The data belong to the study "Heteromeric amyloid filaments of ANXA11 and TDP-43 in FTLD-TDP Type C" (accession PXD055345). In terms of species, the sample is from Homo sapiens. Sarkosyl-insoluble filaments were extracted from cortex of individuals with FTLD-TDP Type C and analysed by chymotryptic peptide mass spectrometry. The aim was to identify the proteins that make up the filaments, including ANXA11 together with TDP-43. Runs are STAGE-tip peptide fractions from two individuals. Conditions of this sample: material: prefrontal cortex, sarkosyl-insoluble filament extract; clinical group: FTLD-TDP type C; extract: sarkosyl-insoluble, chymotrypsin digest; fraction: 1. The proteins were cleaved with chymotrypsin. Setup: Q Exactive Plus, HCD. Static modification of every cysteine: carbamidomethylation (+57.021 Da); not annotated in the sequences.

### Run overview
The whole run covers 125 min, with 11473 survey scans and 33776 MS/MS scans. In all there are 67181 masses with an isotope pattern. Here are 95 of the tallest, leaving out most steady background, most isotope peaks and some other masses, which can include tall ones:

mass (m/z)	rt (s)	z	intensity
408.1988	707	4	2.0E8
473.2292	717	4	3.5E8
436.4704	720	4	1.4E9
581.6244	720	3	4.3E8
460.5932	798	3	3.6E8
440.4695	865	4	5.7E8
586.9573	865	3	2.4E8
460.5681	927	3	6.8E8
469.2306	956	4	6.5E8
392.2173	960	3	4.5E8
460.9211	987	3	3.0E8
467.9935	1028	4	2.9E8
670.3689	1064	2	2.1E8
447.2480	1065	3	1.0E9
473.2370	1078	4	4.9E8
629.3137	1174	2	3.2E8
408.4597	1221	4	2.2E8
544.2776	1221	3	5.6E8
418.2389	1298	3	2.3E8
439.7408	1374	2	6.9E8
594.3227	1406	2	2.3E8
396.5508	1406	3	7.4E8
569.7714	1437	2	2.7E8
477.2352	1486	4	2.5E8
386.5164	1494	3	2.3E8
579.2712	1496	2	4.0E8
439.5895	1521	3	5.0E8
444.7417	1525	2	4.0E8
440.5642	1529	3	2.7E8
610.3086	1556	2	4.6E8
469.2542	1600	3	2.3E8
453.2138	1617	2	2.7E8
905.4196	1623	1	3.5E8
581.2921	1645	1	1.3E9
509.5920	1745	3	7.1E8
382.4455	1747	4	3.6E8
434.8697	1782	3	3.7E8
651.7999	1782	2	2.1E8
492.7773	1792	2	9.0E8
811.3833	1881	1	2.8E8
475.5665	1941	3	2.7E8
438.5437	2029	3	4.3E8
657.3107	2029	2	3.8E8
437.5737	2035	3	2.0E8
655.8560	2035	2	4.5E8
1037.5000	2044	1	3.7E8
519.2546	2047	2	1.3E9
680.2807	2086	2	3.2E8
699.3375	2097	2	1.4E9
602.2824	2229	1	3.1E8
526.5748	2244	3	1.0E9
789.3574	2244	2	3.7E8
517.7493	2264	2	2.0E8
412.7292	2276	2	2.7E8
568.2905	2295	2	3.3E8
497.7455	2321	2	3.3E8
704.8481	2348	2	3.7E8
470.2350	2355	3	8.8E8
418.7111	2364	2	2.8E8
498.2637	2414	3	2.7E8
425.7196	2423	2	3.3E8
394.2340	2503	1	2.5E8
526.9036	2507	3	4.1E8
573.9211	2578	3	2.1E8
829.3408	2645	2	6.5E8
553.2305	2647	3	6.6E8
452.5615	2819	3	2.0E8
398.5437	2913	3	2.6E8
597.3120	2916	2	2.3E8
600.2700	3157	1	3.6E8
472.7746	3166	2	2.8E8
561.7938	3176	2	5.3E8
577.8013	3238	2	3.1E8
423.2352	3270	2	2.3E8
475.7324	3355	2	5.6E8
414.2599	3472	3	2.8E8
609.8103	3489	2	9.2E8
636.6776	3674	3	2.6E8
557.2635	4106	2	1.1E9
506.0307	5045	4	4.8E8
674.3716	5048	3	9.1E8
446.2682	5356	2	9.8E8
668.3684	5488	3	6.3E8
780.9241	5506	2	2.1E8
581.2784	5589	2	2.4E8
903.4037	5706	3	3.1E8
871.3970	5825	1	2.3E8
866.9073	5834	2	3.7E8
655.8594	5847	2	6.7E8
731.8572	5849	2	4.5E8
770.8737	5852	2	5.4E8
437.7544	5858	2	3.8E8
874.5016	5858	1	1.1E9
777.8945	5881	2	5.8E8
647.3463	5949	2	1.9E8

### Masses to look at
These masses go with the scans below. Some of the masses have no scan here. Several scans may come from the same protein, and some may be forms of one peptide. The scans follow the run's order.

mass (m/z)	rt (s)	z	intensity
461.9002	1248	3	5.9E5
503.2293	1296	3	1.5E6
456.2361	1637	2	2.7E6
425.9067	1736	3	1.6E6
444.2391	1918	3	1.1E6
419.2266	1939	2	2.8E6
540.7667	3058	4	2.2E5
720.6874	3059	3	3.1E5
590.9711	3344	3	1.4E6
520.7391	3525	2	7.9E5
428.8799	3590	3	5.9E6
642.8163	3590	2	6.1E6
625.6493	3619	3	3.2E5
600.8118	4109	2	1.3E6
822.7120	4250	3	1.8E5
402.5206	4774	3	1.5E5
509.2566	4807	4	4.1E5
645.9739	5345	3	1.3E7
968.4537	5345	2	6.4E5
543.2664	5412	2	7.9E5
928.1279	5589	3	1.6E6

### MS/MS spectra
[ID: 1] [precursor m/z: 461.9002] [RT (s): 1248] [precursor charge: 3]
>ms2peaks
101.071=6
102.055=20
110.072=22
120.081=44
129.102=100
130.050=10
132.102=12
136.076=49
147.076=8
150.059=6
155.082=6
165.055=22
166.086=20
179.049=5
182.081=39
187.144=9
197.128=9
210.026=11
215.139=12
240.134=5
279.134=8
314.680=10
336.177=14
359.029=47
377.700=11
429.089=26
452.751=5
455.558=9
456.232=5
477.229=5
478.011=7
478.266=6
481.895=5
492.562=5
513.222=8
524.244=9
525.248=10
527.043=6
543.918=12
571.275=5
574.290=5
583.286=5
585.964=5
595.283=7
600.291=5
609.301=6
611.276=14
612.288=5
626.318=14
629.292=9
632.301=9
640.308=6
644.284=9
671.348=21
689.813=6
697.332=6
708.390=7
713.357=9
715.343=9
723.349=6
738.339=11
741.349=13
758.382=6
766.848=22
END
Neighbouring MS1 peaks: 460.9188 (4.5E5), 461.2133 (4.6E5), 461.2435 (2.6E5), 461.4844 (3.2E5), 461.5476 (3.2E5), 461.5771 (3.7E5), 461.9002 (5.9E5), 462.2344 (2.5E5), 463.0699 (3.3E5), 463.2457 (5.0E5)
Putative peptide: KPDDGISPERAAQ
Est. probability: 90%
Peak labels: imm. Q = 101.071, imm. E = 102.055, y1-NH3 = 130.050, y1 = 147.076, y5-NH3²⁺ = 279.134, y6²⁺ = 336.177, prec-NH3³⁺ = 456.232, b5 = 513.222, y5 = 574.290, b6 = 626.318, y6 = 671.348, b7 = 713.357, y7-NH3 = 741.349, y7 = 758.382

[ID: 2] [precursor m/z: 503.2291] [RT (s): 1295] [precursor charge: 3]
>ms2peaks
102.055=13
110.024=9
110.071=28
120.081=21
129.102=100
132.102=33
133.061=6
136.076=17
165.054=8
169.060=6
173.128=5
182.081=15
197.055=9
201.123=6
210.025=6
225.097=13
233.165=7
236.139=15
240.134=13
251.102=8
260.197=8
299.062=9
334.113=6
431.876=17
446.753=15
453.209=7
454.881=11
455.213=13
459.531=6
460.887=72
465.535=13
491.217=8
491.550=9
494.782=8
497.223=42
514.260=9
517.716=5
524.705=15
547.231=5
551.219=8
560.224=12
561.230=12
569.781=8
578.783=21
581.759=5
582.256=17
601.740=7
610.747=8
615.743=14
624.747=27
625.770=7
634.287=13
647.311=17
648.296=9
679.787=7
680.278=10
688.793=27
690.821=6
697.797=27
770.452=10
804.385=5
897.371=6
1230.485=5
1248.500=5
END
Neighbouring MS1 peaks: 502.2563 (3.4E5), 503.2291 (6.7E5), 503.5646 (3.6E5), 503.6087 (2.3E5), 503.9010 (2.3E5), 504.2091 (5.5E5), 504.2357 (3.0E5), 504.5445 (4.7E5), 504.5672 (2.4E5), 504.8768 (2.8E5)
Putative peptide: no confident match

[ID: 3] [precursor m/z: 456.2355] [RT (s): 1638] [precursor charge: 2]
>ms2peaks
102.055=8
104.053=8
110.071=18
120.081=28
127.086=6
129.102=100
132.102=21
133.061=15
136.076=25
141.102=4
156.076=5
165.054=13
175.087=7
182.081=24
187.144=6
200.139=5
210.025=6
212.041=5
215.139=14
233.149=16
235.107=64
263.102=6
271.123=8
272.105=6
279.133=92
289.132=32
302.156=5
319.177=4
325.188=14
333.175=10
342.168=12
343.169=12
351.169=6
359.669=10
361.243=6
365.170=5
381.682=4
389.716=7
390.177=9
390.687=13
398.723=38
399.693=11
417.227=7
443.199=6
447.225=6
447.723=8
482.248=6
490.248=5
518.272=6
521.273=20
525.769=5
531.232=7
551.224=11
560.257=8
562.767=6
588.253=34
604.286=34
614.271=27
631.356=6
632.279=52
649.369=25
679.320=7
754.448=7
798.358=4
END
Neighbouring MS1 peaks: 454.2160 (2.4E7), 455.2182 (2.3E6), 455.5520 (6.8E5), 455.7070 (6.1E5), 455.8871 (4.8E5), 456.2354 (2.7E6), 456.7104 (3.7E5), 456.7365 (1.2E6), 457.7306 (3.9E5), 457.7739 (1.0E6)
Putative peptide: DFKCKTL
Est. probability: 99%
Peak labels: imm. F = 120.081, y1 = 132.102, y2-H2O = 215.139, y2 = 233.149, a2 = 235.107, b2 = 263.102, y5²⁺ = 325.188, y3 = 361.243, b6-H2O²⁺ = 381.682, y6-H2O²⁺ = 389.716, CKT internal = 390.177, b6²⁺ = 390.687, y6²⁺ = 398.723, KCK internal = 417.227, prec-H2O²⁺ = 447.225, prec-NH3²⁺ = 447.723, KCKT internal = 518.272, y4 = 521.273, b4 = 551.224, y5-H2O = 631.356, y5 = 649.369, b5 = 679.320

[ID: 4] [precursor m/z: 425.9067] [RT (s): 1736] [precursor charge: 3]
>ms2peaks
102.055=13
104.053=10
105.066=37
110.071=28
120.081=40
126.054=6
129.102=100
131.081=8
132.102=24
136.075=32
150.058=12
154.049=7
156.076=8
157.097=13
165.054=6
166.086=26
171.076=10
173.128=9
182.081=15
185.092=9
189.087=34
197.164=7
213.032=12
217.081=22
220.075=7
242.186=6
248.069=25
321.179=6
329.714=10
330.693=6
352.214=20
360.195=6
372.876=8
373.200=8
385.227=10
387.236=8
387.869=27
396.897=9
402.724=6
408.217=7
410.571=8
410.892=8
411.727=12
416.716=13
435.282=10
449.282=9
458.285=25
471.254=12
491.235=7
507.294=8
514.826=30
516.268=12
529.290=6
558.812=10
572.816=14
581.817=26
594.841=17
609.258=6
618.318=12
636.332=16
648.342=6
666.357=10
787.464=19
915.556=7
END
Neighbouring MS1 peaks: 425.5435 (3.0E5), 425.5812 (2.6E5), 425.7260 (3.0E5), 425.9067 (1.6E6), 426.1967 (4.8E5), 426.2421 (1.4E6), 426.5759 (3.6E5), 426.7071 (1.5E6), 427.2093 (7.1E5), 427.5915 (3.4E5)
Putative peptide: SCLKEERKIL
Est. probability: 99%
Peak labels: imm. E = 102.055, y1 = 132.102, a2 = 220.075, b2 = 248.069, y5²⁺ = 329.714, y6-H2O²⁺ = 385.227, y9³⁺ = 396.897, y7-H2O²⁺ = 449.282, y7²⁺ = 458.285, y8²⁺ = 514.826, b8²⁺ = 516.268, y9²⁺ = 594.841, y6 = 787.464, y7 = 915.556

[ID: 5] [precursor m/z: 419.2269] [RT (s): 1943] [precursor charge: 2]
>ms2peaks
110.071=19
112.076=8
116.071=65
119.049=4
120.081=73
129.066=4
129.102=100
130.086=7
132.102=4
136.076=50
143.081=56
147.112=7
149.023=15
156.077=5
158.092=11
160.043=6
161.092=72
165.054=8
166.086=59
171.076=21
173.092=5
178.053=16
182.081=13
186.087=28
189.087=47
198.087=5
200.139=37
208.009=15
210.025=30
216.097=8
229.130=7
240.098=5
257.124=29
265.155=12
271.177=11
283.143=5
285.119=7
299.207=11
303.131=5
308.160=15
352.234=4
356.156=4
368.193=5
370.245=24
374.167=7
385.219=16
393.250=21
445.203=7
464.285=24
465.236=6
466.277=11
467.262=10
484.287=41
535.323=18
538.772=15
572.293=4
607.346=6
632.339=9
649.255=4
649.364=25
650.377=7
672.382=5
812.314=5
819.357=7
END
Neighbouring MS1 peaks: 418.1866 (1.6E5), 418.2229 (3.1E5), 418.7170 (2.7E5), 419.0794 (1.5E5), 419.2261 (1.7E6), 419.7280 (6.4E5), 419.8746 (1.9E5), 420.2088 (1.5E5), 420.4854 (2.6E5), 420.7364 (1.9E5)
Putative peptide: STNAAKVF
Est. probability: 99%
Peak labels: imm. F = 120.081, a2 = 161.092, y1 = 166.086, b2-H2O = 171.076, b2 = 189.087, NAA internal = 257.124, y2 = 265.155, AAK internal = 271.177, b3-H2O = 285.119, AKV internal = 299.207, b3 = 303.131, b4-H2O = 356.156, AAKV internal = 370.245, b4 = 374.167, NAAK internal = 385.219, y3 = 393.250, b5 = 445.203, y4 = 464.285, y5 = 535.323, y6-NH3 = 632.339, y6 = 649.364

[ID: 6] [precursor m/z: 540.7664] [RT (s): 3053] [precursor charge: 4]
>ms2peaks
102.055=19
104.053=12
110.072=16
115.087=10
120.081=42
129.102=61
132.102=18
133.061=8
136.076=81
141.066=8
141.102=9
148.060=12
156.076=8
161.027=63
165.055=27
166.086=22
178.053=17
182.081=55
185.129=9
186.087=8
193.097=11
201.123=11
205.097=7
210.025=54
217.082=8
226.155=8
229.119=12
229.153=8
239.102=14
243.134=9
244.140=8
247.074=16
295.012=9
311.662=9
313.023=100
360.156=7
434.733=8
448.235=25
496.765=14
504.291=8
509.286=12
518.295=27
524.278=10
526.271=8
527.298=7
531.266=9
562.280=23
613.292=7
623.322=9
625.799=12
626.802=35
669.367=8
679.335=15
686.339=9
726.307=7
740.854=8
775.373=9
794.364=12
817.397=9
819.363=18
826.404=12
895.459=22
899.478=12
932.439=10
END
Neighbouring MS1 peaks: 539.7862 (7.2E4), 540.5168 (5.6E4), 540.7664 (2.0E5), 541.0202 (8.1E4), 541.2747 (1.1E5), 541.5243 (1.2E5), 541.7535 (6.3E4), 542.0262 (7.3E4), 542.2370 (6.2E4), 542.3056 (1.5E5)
Putative peptide: SRPKEAPEPMELDGPKGTGY selected as M+1
Est. probability: 99%
Peak labels: imm. E = 102.055, imm. M = 104.053, imm. Y = 136.076, y1 = 182.081, y2 = 239.102, b2 = 244.140, y6²⁺ = 311.662, b8²⁺ = 448.235, b9²⁺ = 496.765, b10²⁺ = 562.280, b11²⁺ = 626.802, b6 = 669.367, y7 = 679.335, b13²⁺ = 740.854, y8 = 794.364, b8 = 895.459

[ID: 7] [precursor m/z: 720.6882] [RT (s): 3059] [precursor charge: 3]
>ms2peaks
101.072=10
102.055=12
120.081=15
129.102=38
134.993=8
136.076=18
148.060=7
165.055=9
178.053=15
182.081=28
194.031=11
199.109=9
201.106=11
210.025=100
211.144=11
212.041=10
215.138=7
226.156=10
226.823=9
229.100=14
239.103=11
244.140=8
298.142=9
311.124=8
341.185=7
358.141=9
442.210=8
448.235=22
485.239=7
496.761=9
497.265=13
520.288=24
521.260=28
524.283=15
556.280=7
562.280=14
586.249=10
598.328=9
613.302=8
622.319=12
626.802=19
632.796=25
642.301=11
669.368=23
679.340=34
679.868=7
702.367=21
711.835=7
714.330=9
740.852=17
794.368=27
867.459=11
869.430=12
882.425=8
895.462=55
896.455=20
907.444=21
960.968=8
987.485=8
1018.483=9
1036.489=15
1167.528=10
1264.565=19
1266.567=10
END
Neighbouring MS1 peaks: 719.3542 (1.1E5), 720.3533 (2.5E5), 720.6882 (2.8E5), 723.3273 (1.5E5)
Putative peptide: SRPKEAPEPMELDGPKGTGY selected as M+1
Est. probability: 99%
Peak labels: imm. E = 102.055, imm. Y = 136.076, y1 = 182.081, PM-CO internal = 201.106, PK internal = 226.156, PM internal = 229.100, y2 = 239.103, b2 = 244.140, EPM internal = 358.141, b8²⁺ = 448.235, b9²⁺ = 496.761, b9²⁺+i = 497.265, b10²⁺ = 562.280, PMELD internal = 586.249, b5 = 598.328, y6 = 622.319, b11²⁺ = 626.802, y12²⁺ = 632.796, b6 = 669.368, y7 = 679.340, b13²⁺ = 740.852, y8 = 794.368, b8 = 895.462, y9 = 907.444, b18²⁺ = 960.968, y10-H2O = 1018.483, y10 = 1036.489, y11 = 1167.528

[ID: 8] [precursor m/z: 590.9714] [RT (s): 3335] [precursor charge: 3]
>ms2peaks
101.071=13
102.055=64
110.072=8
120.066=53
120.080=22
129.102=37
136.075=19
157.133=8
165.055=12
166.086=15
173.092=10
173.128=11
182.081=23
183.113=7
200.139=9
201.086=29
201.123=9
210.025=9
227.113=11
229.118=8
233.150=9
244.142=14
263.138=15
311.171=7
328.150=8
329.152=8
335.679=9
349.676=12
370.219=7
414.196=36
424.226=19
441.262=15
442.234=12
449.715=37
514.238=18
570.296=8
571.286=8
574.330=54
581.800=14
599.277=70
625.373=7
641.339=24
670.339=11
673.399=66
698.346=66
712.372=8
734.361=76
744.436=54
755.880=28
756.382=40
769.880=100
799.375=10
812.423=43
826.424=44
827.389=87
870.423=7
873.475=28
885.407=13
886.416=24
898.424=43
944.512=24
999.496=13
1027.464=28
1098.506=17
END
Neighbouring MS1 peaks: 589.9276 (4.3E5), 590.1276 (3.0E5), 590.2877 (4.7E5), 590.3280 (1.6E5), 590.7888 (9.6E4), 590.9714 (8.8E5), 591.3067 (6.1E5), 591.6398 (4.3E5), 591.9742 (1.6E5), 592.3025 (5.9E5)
Putative peptide: SRPEEVEAEAVNRAIT
Est. probability: 99%
Peak labels: y1-H2O = 102.055, y1 = 120.066, EA-CO internal = 173.092, EA internal = 201.086, EV-CO internal = 201.123, b2-NH3 = 227.113, EV internal = 229.118, y2 = 233.150, b2 = 244.142, b6²⁺ = 349.676, VNR internal = 370.219, b7²⁺ = 414.196, b8²⁺ = 449.715, b9²⁺ = 514.238, a5 = 571.286, y5 = 574.330, b5 = 599.277, y6 = 673.399, b6 = 698.346, b13²⁺ = 734.361, y7 = 744.436, b14²⁺ = 769.880, b15²⁺ = 826.424, b7 = 827.389, y8 = 873.475, b8 = 898.424, y9 = 944.512, b9 = 1027.464, b10 = 1098.506

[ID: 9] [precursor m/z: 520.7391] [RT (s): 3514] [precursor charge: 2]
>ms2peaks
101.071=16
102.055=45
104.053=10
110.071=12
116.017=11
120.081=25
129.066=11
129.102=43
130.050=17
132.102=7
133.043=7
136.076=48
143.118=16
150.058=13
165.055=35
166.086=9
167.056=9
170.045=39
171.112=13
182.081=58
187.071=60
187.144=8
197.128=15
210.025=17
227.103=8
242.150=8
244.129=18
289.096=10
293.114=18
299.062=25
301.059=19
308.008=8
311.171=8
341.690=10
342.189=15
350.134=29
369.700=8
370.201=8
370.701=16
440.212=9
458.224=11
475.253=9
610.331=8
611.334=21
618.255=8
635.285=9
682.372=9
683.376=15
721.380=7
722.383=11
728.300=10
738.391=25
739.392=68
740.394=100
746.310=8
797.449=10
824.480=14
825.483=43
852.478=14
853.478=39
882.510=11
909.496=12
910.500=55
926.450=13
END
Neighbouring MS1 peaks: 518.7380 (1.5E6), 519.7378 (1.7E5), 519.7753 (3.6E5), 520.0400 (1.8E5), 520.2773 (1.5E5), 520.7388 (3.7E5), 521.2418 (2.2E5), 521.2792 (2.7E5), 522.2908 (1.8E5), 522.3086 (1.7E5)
Putative peptide: QLTDCQIY
Est. probability: 85%
Other candidates: other, 15%
Peak labels: a1 = 101.071, imm. C(cam) = 133.043, imm. Y = 136.076, y1 = 182.081, b2 = 242.150, b4-H2O = 440.212, b4 = 458.224, b5 = 618.255, b6-H2O = 728.300, b6 = 746.310

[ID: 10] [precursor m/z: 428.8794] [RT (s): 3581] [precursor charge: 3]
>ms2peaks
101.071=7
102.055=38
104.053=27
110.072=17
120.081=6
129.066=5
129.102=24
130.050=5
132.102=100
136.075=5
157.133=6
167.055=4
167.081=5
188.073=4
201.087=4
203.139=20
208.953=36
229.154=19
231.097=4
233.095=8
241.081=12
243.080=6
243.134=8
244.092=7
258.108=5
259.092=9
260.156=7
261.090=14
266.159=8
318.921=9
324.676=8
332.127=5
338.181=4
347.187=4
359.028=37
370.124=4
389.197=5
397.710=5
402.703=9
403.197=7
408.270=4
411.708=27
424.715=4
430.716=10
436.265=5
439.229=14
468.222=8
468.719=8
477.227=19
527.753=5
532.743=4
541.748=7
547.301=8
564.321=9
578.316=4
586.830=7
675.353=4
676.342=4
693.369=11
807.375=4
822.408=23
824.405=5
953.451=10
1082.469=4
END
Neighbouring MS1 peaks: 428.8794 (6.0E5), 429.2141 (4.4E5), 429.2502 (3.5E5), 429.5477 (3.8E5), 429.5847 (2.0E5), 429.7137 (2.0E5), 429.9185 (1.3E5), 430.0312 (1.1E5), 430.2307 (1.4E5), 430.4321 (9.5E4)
Putative peptide: HKGIQEEMEAL
Est. probability: 99%
Peak labels: imm. Q = 101.071, imm. E = 102.055, imm. M = 104.053, imm. H = 110.072, y1 = 132.102, EA internal = 201.087, y2 = 203.139, EE-CO internal = 231.097, EM-CO internal = 233.095, EE-H2O internal = 241.081, EM-H2O internal = 243.080, QE internal = 258.108, EE internal = 259.092, EM internal = 261.090, b2 = 266.159, MEA internal = 332.127, b6-H2O²⁺ = 338.181, b6²⁺ = 347.187, b7-H2O²⁺ = 402.703, b7-NH3²⁺ = 403.197, a4 = 408.270, b7²⁺ = 411.708, b4 = 436.265, b8-H2O²⁺ = 468.222, b8-NH3²⁺ = 468.719, b8²⁺ = 477.227, b9-H2O²⁺ = 532.743, b9²⁺ = 541.748, b5-NH3 = 547.301, b5 = 564.321, b6-H2O = 675.353, b6-NH3 = 676.342, b6 = 693.369, b7 = 822.408, b8 = 953.451

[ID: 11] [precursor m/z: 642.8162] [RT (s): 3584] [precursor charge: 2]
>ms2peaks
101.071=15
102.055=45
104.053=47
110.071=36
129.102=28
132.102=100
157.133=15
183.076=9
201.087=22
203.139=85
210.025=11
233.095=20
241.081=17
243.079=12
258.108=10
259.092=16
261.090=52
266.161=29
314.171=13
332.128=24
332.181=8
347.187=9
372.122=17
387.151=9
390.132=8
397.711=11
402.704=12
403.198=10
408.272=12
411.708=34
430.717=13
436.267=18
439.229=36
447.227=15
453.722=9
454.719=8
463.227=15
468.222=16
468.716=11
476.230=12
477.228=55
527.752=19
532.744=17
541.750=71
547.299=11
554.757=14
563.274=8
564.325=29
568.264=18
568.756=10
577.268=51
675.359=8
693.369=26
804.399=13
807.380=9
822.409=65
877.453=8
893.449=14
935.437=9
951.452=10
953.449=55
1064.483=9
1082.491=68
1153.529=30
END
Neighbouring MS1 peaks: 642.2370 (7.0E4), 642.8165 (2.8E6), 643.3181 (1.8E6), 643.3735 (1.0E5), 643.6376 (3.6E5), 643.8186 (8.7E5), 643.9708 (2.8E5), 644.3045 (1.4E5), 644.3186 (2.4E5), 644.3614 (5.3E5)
Same neutral mass as scan 10, at another charge and at about the same time. Recurring here: scan 10's b6²⁺, b7, b7²⁺, b8, b8²⁺, b9²⁺, y1 and y2.
Putative peptide: HKGIQEEMEAL
Est. probability: 99%
Peak labels: imm. Q = 101.071, imm. E = 102.055, imm. M = 104.053, imm. H = 110.071, y1 = 132.102, EA-H2O internal = 183.076, EA internal = 201.087, y2 = 203.139, EM-CO internal = 233.095, EE-H2O internal = 241.081, EM-H2O internal = 243.079, QE internal = 258.108, EE internal = 259.092, EM internal = 261.090, b2 = 266.161, y3-H2O = 314.171, MEA internal = 332.128, y3 = 332.181, b6²⁺ = 347.187, EEM-H2O internal = 372.122, QEE internal = 387.151, EEM internal = 390.132, b7-H2O²⁺ = 402.704, b7-NH3²⁺ = 403.198, a4 = 408.272, b7²⁺ = 411.708, b4 = 436.267, b8-H2O²⁺ = 468.222, b8-NH3²⁺ = 468.716, b8²⁺ = 477.228, b9-H2O²⁺ = 532.744, b9²⁺ = 541.750, b5-NH3 = 547.299, b5 = 564.325, b10-H2O²⁺ = 568.264, b10-NH3²⁺ = 568.756, b10²⁺ = 577.268, b6-H2O = 675.359, b6 = 693.369, b7-H2O = 804.399, b7 = 822.409, b8-H2O = 935.437, b8 = 953.449, b9-H2O = 1064.483, b9 = 1082.491, b10 = 1153.529

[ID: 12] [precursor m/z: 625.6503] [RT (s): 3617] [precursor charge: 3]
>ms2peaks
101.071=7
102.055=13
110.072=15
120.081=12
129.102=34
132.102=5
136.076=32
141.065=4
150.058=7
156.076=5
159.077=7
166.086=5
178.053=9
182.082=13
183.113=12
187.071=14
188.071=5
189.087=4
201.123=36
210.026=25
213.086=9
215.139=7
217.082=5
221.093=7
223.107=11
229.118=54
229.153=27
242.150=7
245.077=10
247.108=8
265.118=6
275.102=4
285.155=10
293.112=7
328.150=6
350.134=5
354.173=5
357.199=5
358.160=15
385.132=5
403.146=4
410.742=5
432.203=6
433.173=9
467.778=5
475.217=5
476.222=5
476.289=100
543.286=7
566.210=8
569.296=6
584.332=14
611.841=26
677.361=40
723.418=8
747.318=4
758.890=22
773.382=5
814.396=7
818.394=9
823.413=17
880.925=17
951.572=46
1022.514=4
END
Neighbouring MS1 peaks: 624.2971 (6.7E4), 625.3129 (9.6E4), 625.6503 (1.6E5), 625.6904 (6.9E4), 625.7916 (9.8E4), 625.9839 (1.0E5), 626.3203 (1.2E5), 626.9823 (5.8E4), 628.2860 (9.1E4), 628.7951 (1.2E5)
Putative peptide: LDEYGETDPGLKRGNPL selected as M+1
Est. probability: 99%
Peak labels: imm. E = 102.055, y1 = 132.102, imm. Y = 136.076, GE-CO internal = 159.077, GE internal = 187.071, TD-CO internal = 189.087, a2 = 201.123, DP internal = 213.086, TD internal = 217.082, YG internal = 221.093, b2 = 229.118, y2 = 229.153, DE internal = 245.077, EY-CO internal = 265.118, EY-H2O internal = 275.102, EY internal = 293.112, EYG internal = 350.134, b3 = 358.160, GETD internal = 403.146, y9-NH3²⁺ = 467.778, y9²⁺ = 476.289, y11²⁺ = 584.332, y13²⁺ = 677.361, y14²⁺ = 758.890, b15-H2O²⁺ = 814.396, y15²⁺ = 823.413, y16²⁺ = 880.925, y9 = 951.572

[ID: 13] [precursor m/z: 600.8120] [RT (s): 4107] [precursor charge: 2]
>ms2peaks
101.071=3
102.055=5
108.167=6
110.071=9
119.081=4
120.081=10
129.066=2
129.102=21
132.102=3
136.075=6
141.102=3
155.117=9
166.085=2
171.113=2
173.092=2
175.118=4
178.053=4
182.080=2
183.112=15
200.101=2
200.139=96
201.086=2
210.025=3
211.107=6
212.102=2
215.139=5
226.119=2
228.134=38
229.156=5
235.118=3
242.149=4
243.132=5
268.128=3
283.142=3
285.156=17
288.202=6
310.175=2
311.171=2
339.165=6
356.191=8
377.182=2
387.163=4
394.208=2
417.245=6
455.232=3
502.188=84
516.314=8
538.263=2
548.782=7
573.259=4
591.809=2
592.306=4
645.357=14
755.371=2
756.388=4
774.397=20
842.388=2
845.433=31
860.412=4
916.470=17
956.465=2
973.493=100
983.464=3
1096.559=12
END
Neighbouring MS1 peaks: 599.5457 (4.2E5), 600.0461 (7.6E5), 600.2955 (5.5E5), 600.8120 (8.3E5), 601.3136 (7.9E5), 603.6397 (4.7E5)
Putative peptide: NLGAAEEVERL
Est. probability: 99%
Peak labels: GA-CO internal = 101.071, imm. E = 102.055, GA internal = 129.066, y1 = 132.102, LG internal = 171.113, AE-CO internal = 173.092, GAA internal = 200.101, a2 = 200.139, AE internal = 201.086, b2-NH3 = 211.107, b2 = 228.134, LGA internal = 242.149, b3-NH3 = 268.128, b3 = 285.156, y2 = 288.202, b4-NH3 = 339.165, b4 = 356.191, y3 = 417.245, y4 = 516.314, b6-H2O = 538.263, prec-H2O²⁺ = 591.809, prec-NH3²⁺ = 592.306, y5 = 645.357, y6-H2O = 756.388, y6 = 774.397, y7 = 845.433, y8 = 916.470, y9-NH3 = 956.465, y9 = 973.493

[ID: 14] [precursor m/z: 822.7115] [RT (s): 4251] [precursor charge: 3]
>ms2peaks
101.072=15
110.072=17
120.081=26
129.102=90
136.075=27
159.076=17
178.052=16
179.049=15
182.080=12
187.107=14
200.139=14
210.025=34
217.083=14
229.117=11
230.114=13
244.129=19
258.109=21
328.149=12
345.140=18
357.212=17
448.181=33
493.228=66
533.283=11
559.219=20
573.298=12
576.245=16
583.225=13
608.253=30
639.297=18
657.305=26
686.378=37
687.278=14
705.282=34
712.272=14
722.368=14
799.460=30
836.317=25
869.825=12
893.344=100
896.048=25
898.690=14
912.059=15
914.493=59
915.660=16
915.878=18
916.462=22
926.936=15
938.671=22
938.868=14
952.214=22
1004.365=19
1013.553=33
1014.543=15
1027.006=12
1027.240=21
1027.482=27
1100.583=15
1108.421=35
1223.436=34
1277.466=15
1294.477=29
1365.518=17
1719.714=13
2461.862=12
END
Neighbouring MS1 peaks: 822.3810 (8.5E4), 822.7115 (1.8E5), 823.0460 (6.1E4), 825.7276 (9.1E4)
Putative peptide: AKTASNIIDVSAADSQGMEQHEY selected as M+1
Est. probability: 99%
Peak labels: imm. Q = 101.072, imm. H = 110.072, imm. Y = 136.075, AS internal = 159.076, y1 = 182.080, VS internal = 187.107, b2 = 200.139, ID internal = 229.117, SAA internal = 230.114, EQ internal = 258.109, SAAD internal = 345.140, y3 = 448.181, y4-NH3 = 559.219, b6 = 573.298, y4 = 576.245, b7 = 686.378, y5-H2O = 687.278, y5 = 705.282, b8 = 799.460, y6 = 836.317, y7 = 893.344, b9 = 914.493, y8-NH3 = 1004.365, b10 = 1013.553, b11 = 1100.583, y9 = 1108.421, y10 = 1223.436, y11-NH3 = 1277.466, y11 = 1294.477, y12 = 1365.518

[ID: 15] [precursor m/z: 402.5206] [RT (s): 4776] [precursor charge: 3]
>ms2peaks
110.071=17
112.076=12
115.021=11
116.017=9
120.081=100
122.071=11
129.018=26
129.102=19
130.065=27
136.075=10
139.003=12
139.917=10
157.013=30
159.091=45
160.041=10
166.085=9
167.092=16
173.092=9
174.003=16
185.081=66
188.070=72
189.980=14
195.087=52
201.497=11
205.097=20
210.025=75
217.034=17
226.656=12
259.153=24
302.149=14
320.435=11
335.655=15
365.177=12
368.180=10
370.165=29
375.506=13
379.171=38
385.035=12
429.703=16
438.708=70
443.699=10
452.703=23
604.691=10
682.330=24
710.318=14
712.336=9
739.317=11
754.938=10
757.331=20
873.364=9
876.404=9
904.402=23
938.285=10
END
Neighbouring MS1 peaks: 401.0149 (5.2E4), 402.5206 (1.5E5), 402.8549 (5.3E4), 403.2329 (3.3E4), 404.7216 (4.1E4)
Putative peptide: GHFGRDSFPW
Est. probability: 99%
Peak labels: imm. H = 110.071, imm. F = 120.081, imm. W = 159.091, a2 = 167.092, b2 = 195.087, y1 = 205.097, y2 = 302.149, b6²⁺ = 335.655, b7-H2O²⁺ = 370.165, b7²⁺ = 379.171, b8-H2O²⁺ = 443.699, b8²⁺ = 452.703, b7-H2O = 739.317, b7 = 757.331, a8 = 876.404, b8 = 904.402

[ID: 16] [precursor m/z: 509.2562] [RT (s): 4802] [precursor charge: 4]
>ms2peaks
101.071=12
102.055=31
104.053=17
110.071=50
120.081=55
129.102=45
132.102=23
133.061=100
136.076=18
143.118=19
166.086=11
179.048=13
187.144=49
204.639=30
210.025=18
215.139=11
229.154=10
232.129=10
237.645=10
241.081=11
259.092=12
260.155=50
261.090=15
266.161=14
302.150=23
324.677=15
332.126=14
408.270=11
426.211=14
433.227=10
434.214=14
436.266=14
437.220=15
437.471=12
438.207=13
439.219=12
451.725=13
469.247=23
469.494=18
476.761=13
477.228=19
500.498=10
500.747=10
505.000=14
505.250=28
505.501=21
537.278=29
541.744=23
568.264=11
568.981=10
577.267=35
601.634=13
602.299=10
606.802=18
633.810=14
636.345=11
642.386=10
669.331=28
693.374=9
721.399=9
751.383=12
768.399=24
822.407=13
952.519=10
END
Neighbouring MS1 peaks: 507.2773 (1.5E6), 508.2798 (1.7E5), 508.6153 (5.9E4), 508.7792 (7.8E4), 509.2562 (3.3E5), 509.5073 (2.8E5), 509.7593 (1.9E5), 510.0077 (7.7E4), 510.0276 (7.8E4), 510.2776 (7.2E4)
Relative to scan 11, this peptide measures about 749.38 Da heavier. The peaks in common include that scan's b2, b4, b6, b7, b8²⁺, b9²⁺ and b10²⁺. Moved by the same mass: scan 11's y2 to 952.519 (y9 here).
Putative peptide: HKGIQEEMEALVKDHGVN
Est. probability: 99%
Peak labels: imm. Q = 101.071, imm. E = 102.055, imm. M = 104.053, imm. H = 110.071, y1 = 133.061, y2 = 232.129, b2 = 266.161, MEA internal = 332.126, a4 = 408.270, y4 = 426.211, b4 = 436.266, KDHG internal = 438.207, y9²⁺ = 476.761, b8²⁺ = 477.228, prec-NH3⁴⁺ = 505.000, prec-NH3⁴⁺+i = 505.250, prec-NH3⁴⁺+2i = 505.501, b9²⁺ = 541.744, b10-H2O²⁺ = 568.264, b10²⁺ = 577.267, b16³⁺ = 601.634, y11²⁺ = 606.802, b11²⁺ = 633.810, y6 = 669.331, b6 = 693.374, y7 = 768.399, b7 = 822.407, y9 = 952.519

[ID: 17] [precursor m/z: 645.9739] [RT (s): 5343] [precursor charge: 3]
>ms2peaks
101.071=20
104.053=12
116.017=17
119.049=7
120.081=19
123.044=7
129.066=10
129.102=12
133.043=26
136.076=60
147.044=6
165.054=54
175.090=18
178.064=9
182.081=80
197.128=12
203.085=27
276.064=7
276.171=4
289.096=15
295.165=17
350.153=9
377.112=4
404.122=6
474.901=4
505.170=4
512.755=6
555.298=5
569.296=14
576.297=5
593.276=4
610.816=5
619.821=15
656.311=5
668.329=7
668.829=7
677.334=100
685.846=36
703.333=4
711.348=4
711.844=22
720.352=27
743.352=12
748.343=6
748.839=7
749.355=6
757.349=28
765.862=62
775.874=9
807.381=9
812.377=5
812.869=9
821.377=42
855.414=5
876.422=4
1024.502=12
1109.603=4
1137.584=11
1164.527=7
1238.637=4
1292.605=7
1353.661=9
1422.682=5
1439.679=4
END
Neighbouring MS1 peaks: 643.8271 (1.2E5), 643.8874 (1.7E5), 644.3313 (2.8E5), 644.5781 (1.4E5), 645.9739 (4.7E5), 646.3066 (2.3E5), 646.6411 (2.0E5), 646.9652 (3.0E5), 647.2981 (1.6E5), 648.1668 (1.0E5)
Relative to scan 9, the neutral mass is about 895.44 Da heavier. The peaks in common include that scan's y1. Moved by the same mass: scan 9's b2 to 1137.584 (b9 here), b4 to 1353.661 (b11 here).
Putative peptide: MAFKDRFQLTDCQIY
Est. probability: 99%
Peak labels: imm. Q = 101.071, imm. M = 104.053, imm. F = 120.081, imm. C(cam) = 133.043, imm. Y = 136.076, a2 = 175.090, y1 = 182.081, b2 = 203.085, DC internal = 276.064, FK internal = 276.171, CQ internal = 289.096, y2 = 295.165, b3 = 350.153, TDC internal = 377.112, DCQ internal = 404.122, TDCQ internal = 505.170, b8²⁺ = 512.755, b9²⁺ = 569.296, b5 = 593.276, b10-H2O²⁺ = 610.816, b10²⁺ = 619.821, b11-H2O²⁺ = 668.329, b11-H2O²⁺+i = 668.829, b11²⁺ = 677.334, b12-H2O²⁺ = 748.343, b12-NH3²⁺ = 748.839, b12²⁺ = 757.349, b13-H2O²⁺ = 812.377, b13-NH3²⁺ = 812.869, b13²⁺ = 821.377, b8 = 1024.502, b9 = 1137.584, b10 = 1238.637, b11 = 1353.661

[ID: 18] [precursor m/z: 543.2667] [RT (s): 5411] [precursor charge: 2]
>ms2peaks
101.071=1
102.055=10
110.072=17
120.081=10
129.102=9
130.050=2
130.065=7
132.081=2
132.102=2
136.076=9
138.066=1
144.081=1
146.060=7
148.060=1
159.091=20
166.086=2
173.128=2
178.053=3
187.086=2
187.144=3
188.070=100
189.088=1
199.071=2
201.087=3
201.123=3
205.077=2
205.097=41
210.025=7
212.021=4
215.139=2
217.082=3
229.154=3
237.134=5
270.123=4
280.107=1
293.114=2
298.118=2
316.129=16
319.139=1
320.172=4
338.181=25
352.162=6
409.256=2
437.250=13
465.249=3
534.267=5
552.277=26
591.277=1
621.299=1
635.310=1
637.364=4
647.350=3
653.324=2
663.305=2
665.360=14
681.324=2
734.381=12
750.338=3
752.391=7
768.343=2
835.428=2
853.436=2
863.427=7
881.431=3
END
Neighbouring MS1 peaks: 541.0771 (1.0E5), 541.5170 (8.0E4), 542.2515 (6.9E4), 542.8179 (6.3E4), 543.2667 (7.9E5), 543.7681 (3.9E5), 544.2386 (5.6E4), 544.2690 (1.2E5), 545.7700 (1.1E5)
Putative peptide: SLHVDISEW
Est. probability: 99%
Peak labels: imm. E = 102.055, imm. H = 110.072, imm. W = 159.091, a2 = 173.128, y1-H2O = 187.086, SE-CO internal = 189.088, SE-H2O internal = 199.071, b2 = 201.123, y1 = 205.097, SE internal = 217.082, HV internal = 237.134, y2-H2O = 316.129, b3-H2O = 320.172, b3 = 338.181, HVD internal = 352.162, a4 = 409.256, b4 = 437.250, b5 = 552.277, a6 = 637.364, b6-H2O = 647.350, b6 = 665.360, b7-H2O = 734.381, b7 = 752.391, a8 = 853.436, b8-H2O = 863.427, b8 = 881.431

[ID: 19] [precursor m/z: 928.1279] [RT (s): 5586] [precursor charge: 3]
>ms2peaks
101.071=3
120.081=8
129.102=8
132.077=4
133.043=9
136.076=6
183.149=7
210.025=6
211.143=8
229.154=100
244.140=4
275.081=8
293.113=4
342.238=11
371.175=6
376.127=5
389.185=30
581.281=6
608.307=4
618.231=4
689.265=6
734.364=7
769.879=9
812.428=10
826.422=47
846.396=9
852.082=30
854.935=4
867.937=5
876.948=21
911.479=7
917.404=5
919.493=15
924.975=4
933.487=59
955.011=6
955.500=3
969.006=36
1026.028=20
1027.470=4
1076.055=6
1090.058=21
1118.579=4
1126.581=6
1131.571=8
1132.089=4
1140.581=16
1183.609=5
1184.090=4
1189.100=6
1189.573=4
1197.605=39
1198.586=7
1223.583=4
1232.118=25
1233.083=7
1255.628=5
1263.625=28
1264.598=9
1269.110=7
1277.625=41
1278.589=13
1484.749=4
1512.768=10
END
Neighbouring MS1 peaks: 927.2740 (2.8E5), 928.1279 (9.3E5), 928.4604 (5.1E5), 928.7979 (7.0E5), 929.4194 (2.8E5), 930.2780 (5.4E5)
Relative to scan 8, this peptide measures about 1011.47 Da heavier. Shared peaks include that scan's b2, b9, b13²⁺, b14²⁺ and b15²⁺.
Putative peptide: SRPEEVEAEAVNRAITIANQTNCPL
Est. probability: 99%
Peak labels: imm. Q = 101.071, imm. C(cam) = 133.043, y2-H2O = 211.143, y2 = 229.154, b2 = 244.140, NC internal = 275.081, y3-H2O = 371.175, TNC internal = 376.127, y3 = 389.185, b13²⁺ = 734.364, b14²⁺ = 769.879, b15²⁺ = 826.422, b16-H2O²⁺ = 867.937, b16²⁺ = 876.948, b17-NH3²⁺ = 924.975, b17²⁺ = 933.487, b18²⁺ = 969.006, b19²⁺ = 1026.028, b9 = 1027.470, b20²⁺ = 1090.058, b21-H2O²⁺ = 1131.571, b21²⁺ = 1140.581, b22²⁺ = 1197.605, b23-NH3²⁺ = 1269.110, b23²⁺ = 1277.625

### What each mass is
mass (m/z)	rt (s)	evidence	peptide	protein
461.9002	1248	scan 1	KPDDGISPERAAQ	FUBP3
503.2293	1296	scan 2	unknown	-
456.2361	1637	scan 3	DFKCKTL	STAT1
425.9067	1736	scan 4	SCLKEERKIL	STAT1
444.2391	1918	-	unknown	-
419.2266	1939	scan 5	STNAAKVF	DPYSL2
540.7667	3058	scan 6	SRPKEAPEPMELDGPKGTGY selected as M+1	STAT1
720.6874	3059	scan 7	SRPKEAPEPMELDGPKGTGY selected as M+1	STAT1
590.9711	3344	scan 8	SRPEEVEAEAVNRAIT	DPYSL2
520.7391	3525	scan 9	QLTDCQIY	DPYSL2
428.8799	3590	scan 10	HKGIQEEMEAL	DPYSL2
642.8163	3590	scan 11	HKGIQEEMEAL	DPYSL2
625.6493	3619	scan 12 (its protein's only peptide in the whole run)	LDEYGETDPGLKRGNPL selected as M+1	UBR1 (rests on one peptide)
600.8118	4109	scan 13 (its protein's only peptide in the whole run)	NLGAAEEVERL	PHACTR1 (rests on one peptide)
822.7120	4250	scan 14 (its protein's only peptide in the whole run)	AKTASNIIDVSAADSQGMEQHEY selected as M+1	LAMTOR1 (rests on one peptide)
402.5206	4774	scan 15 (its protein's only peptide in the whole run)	GHFGRDSFPW	MAT2A (rests on one peptide)
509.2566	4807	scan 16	HKGIQEEMEALVKDHGVN	DPYSL2
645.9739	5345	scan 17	MAFKDRFQLTDCQIY	DPYSL2
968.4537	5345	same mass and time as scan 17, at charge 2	MAFKDRFQLTDCQIY	DPYSL2
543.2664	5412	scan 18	SLHVDISEW	DPYSL2
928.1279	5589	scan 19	SRPEEVEAEAVNRAITIANQTNCPL	DPYSL2

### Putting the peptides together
- Scans 3, 4, 6 and 7: 3 peptides of Signal transducer and activator of transcription 1-alpha/beta (STAT1, P42224). These scans cover residues 107-116, 171-177 and 682-701 of its 750 residues.
- Scans 5, 8, 9, 10, 11, 16, 17, 18 and 19: 8 peptides of Dihydropyrimidinase-related protein 2 (DPYSL2, Q16555). These scans cover residues 136-162, 168-182, 226-250 and 385-392 of its 572 residues.